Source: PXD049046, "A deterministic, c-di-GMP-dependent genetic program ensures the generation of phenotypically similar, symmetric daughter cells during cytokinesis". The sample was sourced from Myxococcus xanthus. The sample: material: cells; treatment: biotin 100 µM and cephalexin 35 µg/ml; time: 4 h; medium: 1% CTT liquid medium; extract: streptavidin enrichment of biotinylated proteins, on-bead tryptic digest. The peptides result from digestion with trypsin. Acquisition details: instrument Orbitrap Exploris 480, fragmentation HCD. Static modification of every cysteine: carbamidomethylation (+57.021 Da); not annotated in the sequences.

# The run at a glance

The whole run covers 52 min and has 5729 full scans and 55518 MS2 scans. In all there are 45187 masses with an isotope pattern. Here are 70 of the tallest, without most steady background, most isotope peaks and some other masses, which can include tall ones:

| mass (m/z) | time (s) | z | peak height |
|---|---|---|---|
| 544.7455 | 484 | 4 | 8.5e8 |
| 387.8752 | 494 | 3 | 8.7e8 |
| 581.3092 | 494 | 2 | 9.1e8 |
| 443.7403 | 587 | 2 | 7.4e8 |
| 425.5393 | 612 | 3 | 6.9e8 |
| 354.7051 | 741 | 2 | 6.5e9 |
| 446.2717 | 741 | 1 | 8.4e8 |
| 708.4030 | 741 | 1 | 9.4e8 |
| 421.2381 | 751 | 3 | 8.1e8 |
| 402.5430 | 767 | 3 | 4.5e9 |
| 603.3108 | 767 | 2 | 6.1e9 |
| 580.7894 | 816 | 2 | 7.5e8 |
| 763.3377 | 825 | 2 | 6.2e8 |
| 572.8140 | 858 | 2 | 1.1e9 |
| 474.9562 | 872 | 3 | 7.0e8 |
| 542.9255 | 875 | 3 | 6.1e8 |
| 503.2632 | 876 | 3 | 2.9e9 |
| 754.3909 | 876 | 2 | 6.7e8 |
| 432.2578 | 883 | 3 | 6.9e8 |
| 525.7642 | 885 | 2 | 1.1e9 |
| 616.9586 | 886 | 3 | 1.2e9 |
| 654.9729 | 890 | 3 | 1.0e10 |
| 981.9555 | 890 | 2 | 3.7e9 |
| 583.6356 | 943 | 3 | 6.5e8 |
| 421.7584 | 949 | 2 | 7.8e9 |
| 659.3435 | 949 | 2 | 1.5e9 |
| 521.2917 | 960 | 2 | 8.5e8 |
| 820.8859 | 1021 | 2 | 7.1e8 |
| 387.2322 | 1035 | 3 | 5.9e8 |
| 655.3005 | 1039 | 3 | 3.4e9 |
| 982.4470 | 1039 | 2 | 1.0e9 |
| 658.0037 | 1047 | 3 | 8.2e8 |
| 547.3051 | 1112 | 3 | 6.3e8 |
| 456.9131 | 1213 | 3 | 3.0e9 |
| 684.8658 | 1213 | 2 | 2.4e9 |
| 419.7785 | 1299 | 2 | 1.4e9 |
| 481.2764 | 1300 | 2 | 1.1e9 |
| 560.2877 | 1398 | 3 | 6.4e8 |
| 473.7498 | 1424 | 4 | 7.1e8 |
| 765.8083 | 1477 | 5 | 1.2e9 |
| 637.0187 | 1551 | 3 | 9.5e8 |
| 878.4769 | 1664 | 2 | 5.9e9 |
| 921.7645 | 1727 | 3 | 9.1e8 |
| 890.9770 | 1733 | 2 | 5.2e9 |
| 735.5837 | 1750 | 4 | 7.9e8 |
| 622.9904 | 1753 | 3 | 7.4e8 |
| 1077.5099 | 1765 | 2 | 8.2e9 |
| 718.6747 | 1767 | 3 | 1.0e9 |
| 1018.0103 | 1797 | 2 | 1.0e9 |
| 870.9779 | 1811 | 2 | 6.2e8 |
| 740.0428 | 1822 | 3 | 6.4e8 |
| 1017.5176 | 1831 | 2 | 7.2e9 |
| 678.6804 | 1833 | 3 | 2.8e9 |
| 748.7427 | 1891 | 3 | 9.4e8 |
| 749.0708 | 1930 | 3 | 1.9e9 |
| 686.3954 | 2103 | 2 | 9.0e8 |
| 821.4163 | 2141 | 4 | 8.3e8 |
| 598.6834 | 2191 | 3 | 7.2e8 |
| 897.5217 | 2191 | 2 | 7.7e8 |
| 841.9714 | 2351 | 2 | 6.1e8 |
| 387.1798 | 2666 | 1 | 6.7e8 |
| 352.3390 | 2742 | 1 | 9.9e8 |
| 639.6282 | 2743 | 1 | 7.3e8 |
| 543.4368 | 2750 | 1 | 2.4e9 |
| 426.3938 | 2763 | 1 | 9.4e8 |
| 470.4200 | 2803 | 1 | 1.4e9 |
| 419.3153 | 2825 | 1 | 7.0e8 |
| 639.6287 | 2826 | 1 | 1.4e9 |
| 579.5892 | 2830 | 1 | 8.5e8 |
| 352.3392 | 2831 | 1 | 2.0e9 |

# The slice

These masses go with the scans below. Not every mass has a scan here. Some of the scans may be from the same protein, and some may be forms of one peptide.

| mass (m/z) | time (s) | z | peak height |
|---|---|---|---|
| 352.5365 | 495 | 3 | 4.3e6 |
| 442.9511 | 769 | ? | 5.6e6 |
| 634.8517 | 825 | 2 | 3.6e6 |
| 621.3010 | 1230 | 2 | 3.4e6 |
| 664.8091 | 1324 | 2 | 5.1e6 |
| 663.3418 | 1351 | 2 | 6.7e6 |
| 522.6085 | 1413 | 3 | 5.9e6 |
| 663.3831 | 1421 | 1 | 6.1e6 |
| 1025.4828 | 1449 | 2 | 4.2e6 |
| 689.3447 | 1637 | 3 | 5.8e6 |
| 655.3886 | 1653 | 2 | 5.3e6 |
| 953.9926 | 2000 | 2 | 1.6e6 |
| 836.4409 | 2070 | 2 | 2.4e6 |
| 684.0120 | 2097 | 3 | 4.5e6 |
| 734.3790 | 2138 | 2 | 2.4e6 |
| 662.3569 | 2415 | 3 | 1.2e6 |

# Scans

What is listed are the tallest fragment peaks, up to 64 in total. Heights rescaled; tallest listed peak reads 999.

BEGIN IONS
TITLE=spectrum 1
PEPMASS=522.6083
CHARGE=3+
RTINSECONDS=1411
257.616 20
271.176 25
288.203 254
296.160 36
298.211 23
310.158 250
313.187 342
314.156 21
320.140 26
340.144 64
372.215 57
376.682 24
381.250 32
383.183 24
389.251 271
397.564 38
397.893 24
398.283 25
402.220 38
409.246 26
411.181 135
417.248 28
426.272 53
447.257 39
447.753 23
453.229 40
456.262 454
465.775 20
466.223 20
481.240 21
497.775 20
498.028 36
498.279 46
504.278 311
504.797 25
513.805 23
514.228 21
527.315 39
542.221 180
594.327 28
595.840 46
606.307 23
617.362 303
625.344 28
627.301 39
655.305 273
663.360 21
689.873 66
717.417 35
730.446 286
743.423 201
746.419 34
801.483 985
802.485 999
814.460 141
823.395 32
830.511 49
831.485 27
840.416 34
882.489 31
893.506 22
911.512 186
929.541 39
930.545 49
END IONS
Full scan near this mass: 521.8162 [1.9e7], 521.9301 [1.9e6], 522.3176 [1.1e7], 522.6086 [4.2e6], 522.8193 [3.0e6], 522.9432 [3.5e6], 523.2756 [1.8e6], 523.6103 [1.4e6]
Sequences that fit: {"MAHAMLPAK[+226.0776]TIR": "fairly confident"}
Peak identities: 271.176 -> y2-NH3, 288.203 -> y2, 340.144 -> b3, 372.215 -> y4++, 376.682 -> b7++, 383.183 -> a4, 389.251 -> y3, 411.181 -> b4, 447.257 -> y6-H2O++, 453.229 -> HAML internal, 456.262 -> y6++, 514.228 -> a5, 542.221 -> b5, 655.305 -> b6, 743.423 -> y4, 814.460 -> y5, 823.395 -> b8, 893.506 -> y6-H2O, 911.512 -> y6

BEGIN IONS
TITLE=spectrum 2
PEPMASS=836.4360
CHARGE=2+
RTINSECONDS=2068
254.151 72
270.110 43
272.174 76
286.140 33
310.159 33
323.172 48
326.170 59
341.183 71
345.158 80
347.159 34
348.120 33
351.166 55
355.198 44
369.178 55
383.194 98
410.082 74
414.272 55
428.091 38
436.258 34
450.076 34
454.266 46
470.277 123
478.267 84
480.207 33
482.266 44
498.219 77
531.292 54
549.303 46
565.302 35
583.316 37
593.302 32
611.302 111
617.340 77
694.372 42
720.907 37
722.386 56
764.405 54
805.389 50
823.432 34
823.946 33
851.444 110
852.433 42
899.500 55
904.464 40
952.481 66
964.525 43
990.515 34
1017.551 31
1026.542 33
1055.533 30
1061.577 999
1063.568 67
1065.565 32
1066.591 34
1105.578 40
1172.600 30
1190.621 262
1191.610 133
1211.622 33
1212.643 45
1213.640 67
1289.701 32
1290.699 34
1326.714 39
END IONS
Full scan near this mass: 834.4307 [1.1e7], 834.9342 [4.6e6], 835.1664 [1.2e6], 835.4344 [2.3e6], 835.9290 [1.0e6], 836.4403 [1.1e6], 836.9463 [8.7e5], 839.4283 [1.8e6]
Sequences that fit: {"LDGPVEPLSFFPTPR": "fairly confident"}
Peak identities: 254.151 -> GPV internal, 270.110 -> DGP internal, 272.174 -> y2, 286.140 -> b3, 326.170 -> PVE internal, 355.198 -> a4, 369.178 -> DGPV internal, 383.194 -> b4, 454.266 -> a5, 470.277 -> y4, 482.266 -> b5, 531.292 -> y9++, 593.302 -> b6-H2O, 611.302 -> b6, 617.340 -> y5, 722.386 -> y13++, 764.405 -> y6, 851.444 -> y7, 964.525 -> y8, 1055.533 -> b10, 1061.577 -> y9, 1172.600 -> y10-H2O, 1190.621 -> y10, 1289.701 -> y11, 1290.699 -> y11 isotope

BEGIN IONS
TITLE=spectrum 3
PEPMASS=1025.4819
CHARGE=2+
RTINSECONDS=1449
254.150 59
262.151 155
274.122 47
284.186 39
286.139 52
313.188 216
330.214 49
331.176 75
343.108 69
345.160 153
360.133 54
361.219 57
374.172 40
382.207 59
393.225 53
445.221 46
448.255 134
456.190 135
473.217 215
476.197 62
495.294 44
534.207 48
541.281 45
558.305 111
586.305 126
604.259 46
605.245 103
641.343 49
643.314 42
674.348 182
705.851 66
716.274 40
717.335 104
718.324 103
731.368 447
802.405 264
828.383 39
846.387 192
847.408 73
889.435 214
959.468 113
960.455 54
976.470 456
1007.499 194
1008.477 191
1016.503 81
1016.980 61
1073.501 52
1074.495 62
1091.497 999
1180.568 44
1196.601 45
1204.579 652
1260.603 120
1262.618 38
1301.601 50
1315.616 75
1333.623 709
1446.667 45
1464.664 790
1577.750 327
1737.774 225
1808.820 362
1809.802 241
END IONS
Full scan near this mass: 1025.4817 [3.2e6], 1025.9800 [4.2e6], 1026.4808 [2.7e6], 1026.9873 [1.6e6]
Sequences that fit: {"LQACLMEIDSSAGPESVSR": "confident"}
Peak identities: 262.151 -> y2, 274.122 -> CL internal, 313.188 -> b3, 345.160 -> ACL internal, 360.133 -> QAC internal, 361.219 -> y3, 374.172 -> LME internal, 445.221 -> y9++, 448.255 -> y4, 456.190 -> b4-NH3, 473.217 -> b4, 476.197 -> ACLM internal, 534.207 -> CLME internal, 558.305 -> a5, 586.305 -> b5, 674.348 -> y6, 717.335 -> b6, 731.368 -> y7, 802.405 -> y8, 846.387 -> b7, 889.435 -> y9, 959.468 -> b8, 976.470 -> y10, 1074.495 -> b9, 1091.497 -> y11, 1204.579 -> y12, 1315.616 -> y13-H2O, 1333.623 -> y13, 1446.667 -> y14-H2O, 1464.664 -> y14, 1577.750 -> y15, 1737.774 -> y16, 1808.820 -> y17

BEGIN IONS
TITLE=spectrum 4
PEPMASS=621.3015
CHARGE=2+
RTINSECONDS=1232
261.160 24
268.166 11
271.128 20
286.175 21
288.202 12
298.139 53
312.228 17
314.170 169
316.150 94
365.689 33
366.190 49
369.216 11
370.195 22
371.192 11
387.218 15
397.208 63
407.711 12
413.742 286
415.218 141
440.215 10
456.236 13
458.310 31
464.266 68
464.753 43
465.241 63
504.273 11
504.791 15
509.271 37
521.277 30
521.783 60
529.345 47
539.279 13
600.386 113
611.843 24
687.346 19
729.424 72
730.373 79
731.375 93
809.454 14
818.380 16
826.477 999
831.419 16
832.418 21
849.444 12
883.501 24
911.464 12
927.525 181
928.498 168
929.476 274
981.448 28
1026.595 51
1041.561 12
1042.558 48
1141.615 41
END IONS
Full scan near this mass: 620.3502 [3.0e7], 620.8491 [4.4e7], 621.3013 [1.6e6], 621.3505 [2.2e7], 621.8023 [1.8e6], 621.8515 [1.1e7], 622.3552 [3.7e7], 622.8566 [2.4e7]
Sequences that fit: {"FLYMSPEQAR": "fairly confident"}
Peak identities: 261.160 -> b2, 687.346 -> y6, 818.380 -> y7, 981.448 -> y8
Likely interfering peptide: VDVTPEAAAVIR (2+, m/z 620.85): 288.202 -> y2, 314.170 -> b3, 415.218 -> b4, 458.310 -> y4, 529.345 -> y5, 600.386 -> y6, 729.424 -> y7, 826.477 -> y8, 927.525 -> y9, 1026.595 -> y10, 1141.615 -> y11

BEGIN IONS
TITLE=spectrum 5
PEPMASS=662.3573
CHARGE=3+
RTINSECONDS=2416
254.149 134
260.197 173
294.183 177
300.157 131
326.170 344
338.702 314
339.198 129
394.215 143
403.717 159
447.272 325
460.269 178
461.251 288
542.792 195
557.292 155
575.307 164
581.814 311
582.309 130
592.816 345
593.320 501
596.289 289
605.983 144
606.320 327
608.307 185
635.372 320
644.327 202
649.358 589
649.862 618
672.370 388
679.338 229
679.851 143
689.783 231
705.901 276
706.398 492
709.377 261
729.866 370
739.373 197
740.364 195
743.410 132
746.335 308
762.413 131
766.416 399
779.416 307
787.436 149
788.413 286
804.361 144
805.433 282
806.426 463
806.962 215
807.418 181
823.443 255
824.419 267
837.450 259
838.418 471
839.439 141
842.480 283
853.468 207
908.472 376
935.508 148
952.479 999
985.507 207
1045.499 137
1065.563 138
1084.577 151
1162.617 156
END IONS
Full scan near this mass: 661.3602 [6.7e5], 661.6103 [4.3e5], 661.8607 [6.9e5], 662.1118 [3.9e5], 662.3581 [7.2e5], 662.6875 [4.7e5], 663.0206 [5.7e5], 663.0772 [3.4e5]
Sequences that fit: {"QVLHPFTPIDAMEFVLK": "confident"}
Peak identities: 260.197 -> y2, 300.157 -> IDA internal, 326.170 -> PID internal, 403.717 -> b7-NH3++, 447.272 -> VLHP internal, 460.269 -> b4-H2O, 461.251 -> b4-NH3, 581.814 -> y10++, 635.372 -> y5, 740.364 -> b13++, 766.416 -> y6, 805.433 -> b7-H2O, 806.426 -> b7-NH3, 823.443 -> b7, 837.450 -> y7, 952.479 -> y8, 1065.563 -> y9, 1162.617 -> y10

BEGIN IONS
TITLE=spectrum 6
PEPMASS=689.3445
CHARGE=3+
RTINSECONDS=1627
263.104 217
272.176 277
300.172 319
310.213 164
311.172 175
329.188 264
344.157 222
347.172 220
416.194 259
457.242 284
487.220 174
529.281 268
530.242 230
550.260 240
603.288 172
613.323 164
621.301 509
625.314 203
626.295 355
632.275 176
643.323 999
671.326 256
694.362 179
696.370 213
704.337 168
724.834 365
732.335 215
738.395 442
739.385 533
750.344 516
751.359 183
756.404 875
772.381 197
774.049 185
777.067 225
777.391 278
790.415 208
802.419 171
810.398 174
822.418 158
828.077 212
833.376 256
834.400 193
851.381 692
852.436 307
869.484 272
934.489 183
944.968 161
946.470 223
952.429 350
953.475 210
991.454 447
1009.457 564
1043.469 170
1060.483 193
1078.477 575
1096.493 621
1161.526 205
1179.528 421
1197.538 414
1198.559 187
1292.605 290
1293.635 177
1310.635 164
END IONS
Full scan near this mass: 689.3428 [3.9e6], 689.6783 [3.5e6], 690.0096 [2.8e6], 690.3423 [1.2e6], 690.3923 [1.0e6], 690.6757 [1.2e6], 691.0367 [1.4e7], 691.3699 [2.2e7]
Sequences that fit: unassigned

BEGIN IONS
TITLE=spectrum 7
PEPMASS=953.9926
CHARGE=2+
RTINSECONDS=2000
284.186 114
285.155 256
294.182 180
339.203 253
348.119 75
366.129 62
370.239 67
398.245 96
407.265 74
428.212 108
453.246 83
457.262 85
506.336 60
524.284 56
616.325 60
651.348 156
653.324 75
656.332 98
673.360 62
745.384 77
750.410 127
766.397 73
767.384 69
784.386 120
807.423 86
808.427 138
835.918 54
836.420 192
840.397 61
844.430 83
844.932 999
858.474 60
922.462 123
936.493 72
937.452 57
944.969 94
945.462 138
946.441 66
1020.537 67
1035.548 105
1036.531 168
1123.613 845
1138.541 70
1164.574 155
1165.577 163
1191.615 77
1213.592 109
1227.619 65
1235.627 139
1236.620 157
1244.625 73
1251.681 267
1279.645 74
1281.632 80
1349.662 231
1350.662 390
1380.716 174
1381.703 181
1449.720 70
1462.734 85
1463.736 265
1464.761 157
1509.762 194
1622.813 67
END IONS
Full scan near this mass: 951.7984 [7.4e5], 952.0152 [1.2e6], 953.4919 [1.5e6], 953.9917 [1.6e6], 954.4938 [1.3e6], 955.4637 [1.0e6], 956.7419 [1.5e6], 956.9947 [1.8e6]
Sequences that fit: {"VGQLEEQPYLVSEFIR": "fairly confident"}
Peak identities: 285.155 -> b3, 398.245 -> b4, 428.212 -> GQLE internal, 651.348 -> y5, 656.332 -> b6, 750.410 -> y6, 784.386 -> b7, 1123.613 -> y9, 1251.681 -> y10, 1380.716 -> y11, 1509.762 -> y12, 1622.813 -> y13
Likely interfering peptide: AFPQINAEIDGEDVIFK (2+, m/z 953.48): 294.182 -> y2, 407.265 -> y3, 506.336 -> y4, 807.423 -> y7, 1164.574 -> y10, 1235.627 -> y11, 1349.662 -> y12

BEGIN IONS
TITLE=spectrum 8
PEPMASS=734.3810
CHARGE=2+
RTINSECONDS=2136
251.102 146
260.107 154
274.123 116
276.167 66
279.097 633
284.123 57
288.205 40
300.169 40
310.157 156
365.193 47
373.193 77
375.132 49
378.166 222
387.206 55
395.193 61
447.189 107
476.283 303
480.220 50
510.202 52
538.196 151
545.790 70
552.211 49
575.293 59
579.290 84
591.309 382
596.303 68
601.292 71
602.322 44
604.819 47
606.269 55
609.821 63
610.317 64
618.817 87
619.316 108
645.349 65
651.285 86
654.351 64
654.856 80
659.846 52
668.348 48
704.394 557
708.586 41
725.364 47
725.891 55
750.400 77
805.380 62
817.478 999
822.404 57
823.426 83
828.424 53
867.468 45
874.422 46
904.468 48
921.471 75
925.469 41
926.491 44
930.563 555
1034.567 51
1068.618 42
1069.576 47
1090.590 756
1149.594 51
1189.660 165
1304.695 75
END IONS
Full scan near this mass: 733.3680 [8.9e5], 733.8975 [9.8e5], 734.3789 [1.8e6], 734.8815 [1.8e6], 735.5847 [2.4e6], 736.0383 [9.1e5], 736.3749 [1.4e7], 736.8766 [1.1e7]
Sequences that fit: {"YDVCILLDSITR": "confident"}
Peak identities: 251.102 -> a2, 260.107 -> VC internal, 274.123 -> CI internal, 276.167 -> y2, 279.097 -> b2, 373.193 -> VCI internal, 375.132 -> DVC internal, 378.166 -> b3, 387.206 -> CIL internal, 476.283 -> y4, 510.202 -> a4, 538.196 -> b4, 591.309 -> y5, 651.285 -> b5, 704.394 -> y6, 817.478 -> y7, 930.563 -> y8, 1090.590 -> y9, 1189.660 -> y10, 1304.695 -> y11

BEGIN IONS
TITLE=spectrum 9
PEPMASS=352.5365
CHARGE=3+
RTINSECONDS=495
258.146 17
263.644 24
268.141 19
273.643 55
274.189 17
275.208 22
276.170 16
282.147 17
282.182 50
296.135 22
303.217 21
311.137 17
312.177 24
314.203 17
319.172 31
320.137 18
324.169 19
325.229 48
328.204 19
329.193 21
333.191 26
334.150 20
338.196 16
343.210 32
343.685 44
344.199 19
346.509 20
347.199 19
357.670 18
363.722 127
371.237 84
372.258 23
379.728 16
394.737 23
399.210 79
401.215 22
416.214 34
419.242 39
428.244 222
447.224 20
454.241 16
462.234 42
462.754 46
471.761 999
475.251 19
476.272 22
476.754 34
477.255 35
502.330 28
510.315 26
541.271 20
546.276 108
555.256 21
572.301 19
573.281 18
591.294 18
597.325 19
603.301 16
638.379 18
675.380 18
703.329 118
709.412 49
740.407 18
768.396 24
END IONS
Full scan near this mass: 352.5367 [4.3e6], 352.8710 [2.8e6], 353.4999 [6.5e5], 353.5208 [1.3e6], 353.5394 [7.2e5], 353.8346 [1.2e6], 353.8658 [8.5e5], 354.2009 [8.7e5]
Sequences that fit: {"LSEAQRPVR": "confident"}
Peak identities: 274.189 -> y2, 328.204 -> y5++, 363.722 -> y6++, 371.237 -> y3, 419.242 -> y7-H2O++, 428.244 -> y7++, 462.754 -> y8-H2O++, 471.761 -> y8++, 510.315 -> y4-NH3, 638.379 -> y5-NH3, 709.412 -> y6-NH3

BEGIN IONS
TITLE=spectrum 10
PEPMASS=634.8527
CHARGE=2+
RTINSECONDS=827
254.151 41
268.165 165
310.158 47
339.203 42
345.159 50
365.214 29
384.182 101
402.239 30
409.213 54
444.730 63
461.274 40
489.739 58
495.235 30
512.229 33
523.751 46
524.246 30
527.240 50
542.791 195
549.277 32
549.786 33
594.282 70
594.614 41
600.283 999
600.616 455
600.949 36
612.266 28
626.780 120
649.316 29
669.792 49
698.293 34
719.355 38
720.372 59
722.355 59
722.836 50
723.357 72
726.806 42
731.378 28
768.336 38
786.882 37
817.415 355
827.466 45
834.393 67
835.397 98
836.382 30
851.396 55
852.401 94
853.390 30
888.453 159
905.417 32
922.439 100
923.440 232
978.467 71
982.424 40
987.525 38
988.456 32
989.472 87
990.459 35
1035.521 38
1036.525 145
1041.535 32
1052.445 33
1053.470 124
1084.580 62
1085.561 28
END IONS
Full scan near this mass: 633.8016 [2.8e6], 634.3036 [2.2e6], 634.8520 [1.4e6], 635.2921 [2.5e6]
Sequences that fit: {"AIPVAPASGATASR": "fairly confident"}
Peak identities: 409.213 -> y9++, 444.730 -> y10++, 542.791 -> y12++, 720.372 -> y8, 817.415 -> y9, 888.453 -> y10, 987.525 -> y11, 1084.580 -> y12

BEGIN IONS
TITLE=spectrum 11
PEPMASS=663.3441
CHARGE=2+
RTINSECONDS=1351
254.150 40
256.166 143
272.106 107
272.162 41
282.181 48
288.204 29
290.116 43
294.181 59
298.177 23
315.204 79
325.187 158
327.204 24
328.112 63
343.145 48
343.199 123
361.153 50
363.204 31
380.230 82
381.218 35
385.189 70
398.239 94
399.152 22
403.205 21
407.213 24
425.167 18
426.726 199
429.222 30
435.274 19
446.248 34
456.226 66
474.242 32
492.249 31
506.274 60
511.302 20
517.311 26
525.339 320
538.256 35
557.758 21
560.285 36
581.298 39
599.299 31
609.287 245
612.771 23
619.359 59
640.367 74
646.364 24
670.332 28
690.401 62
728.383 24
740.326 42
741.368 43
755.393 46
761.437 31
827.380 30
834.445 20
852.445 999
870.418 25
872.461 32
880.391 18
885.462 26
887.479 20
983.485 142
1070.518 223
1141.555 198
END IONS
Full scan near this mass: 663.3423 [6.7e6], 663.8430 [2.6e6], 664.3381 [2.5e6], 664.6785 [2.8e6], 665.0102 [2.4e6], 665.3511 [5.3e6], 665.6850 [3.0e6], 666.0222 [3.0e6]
Sequences that fit: {"ALASMPDDPLAPK": "confident"}
Peak identities: 254.150 -> LAS-H2O internal, 256.166 -> b3, 272.106 -> ASM-H2O internal, 272.162 -> LAS internal, 282.181 -> PLA internal, 290.116 -> ASM internal, 298.177 -> y3-NH3, 315.204 -> y3, 325.187 -> b4-H2O, 328.112 -> PDD internal, 343.199 -> b4, 425.167 -> PDDP internal, 426.726 -> y8++, 456.226 -> b5-H2O, 474.242 -> b5, 492.249 -> y9++, 525.339 -> y5, 609.287 -> PDDPLA internal, 640.367 -> y6, 755.393 -> y7, 852.445 -> y8, 880.391 -> b9-H2O, 983.485 -> y9, 1070.518 -> y10, 1141.555 -> y11

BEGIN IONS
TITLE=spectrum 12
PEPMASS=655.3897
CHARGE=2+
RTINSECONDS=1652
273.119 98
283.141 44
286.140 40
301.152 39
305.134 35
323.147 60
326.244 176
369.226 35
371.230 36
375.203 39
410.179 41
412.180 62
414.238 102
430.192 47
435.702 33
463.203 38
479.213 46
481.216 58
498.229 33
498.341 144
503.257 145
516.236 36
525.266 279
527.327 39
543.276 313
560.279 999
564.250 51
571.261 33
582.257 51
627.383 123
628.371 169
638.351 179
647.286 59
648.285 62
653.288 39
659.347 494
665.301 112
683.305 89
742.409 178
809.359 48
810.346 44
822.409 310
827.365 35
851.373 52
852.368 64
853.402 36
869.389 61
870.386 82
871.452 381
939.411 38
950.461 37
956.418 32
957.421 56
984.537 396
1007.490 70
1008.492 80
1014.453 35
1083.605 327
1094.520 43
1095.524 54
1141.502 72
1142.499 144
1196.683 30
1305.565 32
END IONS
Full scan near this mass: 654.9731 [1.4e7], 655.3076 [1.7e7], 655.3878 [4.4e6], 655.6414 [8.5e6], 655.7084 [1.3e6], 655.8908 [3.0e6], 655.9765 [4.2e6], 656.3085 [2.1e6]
Sequences that fit: {"ILVIEDEPIIR": "confident"}
Peak identities: 326.244 -> b3, 498.341 -> y4, 627.383 -> y5, 742.409 -> y6, 871.452 -> y7, 984.537 -> y8, 1083.605 -> y9, 1196.683 -> y10
Likely interfering peptide: NAHSATTWSGQYVGGAEAR (3+, m/z 654.97): 323.147 -> b3, 410.179 -> b4, 481.216 -> b5, 503.257 -> y5, 560.279 -> y6, 659.347 -> y7, 822.409 -> y8, 869.389 -> b8, 956.418 -> b9, 1007.490 -> y10, 1094.520 -> y11, 1141.502 -> b11

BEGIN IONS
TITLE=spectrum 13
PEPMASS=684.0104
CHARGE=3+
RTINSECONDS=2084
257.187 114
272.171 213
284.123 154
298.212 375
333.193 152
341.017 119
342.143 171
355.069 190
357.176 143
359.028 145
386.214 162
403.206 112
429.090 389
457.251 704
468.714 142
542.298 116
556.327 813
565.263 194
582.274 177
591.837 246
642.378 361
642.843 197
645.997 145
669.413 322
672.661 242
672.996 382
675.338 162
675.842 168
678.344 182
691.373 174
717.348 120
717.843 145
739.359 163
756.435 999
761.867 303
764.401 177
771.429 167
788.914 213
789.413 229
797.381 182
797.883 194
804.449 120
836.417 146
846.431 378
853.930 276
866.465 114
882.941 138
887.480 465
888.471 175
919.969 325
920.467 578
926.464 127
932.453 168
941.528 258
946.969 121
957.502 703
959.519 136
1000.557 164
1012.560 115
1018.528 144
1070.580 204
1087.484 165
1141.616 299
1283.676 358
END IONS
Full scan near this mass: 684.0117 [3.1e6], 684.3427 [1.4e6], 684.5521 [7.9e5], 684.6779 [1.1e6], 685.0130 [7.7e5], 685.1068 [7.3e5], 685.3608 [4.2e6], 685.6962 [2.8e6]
Sequences that fit: {"NPFDGVHPGELMSLVANPR": "confident"}
Peak identities: 272.171 -> y2, 284.123 -> PGE internal, 342.143 -> b3-NH3, 386.214 -> y3, 457.251 -> y4, 556.327 -> y5, 582.274 -> b11++, 645.997 -> y18+++, 669.413 -> y6, 678.344 -> precursor-NH3+++, 756.435 -> y7, 788.914 -> y15++, 789.413 -> y15++ isotope, 797.381 -> b15++, 797.883 -> b15++ isotope, 846.431 -> y16++, 887.480 -> y8, 919.969 -> y17++, 920.467 -> y17++ isotope, 1000.557 -> y9, 1283.676 -> y12

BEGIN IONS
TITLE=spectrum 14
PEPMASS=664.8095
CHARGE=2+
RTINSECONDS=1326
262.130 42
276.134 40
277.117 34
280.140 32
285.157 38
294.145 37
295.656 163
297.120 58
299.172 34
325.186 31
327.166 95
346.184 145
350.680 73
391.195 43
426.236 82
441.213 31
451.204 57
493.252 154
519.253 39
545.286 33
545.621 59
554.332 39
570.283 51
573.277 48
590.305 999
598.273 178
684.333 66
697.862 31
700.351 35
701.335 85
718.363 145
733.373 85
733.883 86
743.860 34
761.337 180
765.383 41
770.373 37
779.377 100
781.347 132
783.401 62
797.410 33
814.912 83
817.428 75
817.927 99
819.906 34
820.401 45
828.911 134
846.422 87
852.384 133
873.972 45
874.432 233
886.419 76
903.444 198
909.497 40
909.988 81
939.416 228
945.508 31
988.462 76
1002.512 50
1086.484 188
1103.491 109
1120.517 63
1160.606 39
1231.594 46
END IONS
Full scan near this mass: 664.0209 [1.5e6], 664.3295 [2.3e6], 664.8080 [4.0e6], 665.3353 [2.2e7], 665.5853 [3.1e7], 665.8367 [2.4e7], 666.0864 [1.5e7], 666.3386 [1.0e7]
Sequences that fit: {"ELFSADFQSER": "fairly confident"}
Peak identities: 391.195 -> y3, 519.253 -> y4, 781.347 -> y6, 852.384 -> y7, 939.416 -> y8, 1086.484 -> y9

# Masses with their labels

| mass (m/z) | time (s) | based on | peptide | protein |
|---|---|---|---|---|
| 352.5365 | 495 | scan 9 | LSEAQRPVR | glmS |
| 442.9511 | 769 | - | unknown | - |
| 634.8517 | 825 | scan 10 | AIPVAPASGATASR | Serine/threonine protein kinase (Q1CY31) |
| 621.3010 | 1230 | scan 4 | FLYMSPEQAR | Serine/threonine protein kinase (Q1CY31) |
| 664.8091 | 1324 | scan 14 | ELFSADFQSER | Serine/threonine protein kinase (Q1CY31) |
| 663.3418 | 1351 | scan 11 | ALASMPDDPLAPK | Serine/threonine protein kinase (Q1CY31) |
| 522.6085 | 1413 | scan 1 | MAHAMLPAK[+226.0776]TIR | Serine/threonine protein kinase (Q1CY31) |
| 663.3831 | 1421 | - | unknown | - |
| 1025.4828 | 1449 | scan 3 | LQACLMEIDSSAGPESVSR | Serine/threonine protein kinase (Q1CY31) |
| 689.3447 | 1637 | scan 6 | unknown | - |
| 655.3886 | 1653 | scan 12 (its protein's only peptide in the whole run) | ILVIEDEPIIR | Sigma-54-dependent Fis family transcriptional regulator (A0A7Y4MUN6) (rests on one peptide) |
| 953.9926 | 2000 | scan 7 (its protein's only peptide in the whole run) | VGQLEEQPYLVSEFIR | Protein kinase (A0AAE6FVY2) (rests on one peptide) |
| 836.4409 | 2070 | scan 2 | LDGPVEPLSFFPTPR | Serine/threonine protein kinase (Q1CY31) |
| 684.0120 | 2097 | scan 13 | NPFDGVHPGELMSLVANPR | Serine/threonine protein kinase (Q1CY31) |
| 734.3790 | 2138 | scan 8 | YDVCILLDSITR | rho |
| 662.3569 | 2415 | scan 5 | QVLHPFTPIDAMEFVLK | rho |

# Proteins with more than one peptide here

- Scans 1, 2, 3, 4, 10, 11, 13 and 14: 8 peptides of Serine/threonine protein kinase (MXAN_6570, Q1CY31). These scans cover residues 217-226, 251-269, 310-328, 332-342, 361-400 and 787-800 of its 1243 residues.
- Scans 5 and 8: 2 peptides of Transcription termination factor Rho (rho, A0A7Y4HGW1). These scans cover residues 260-271 and 387-403 of its 420 residues.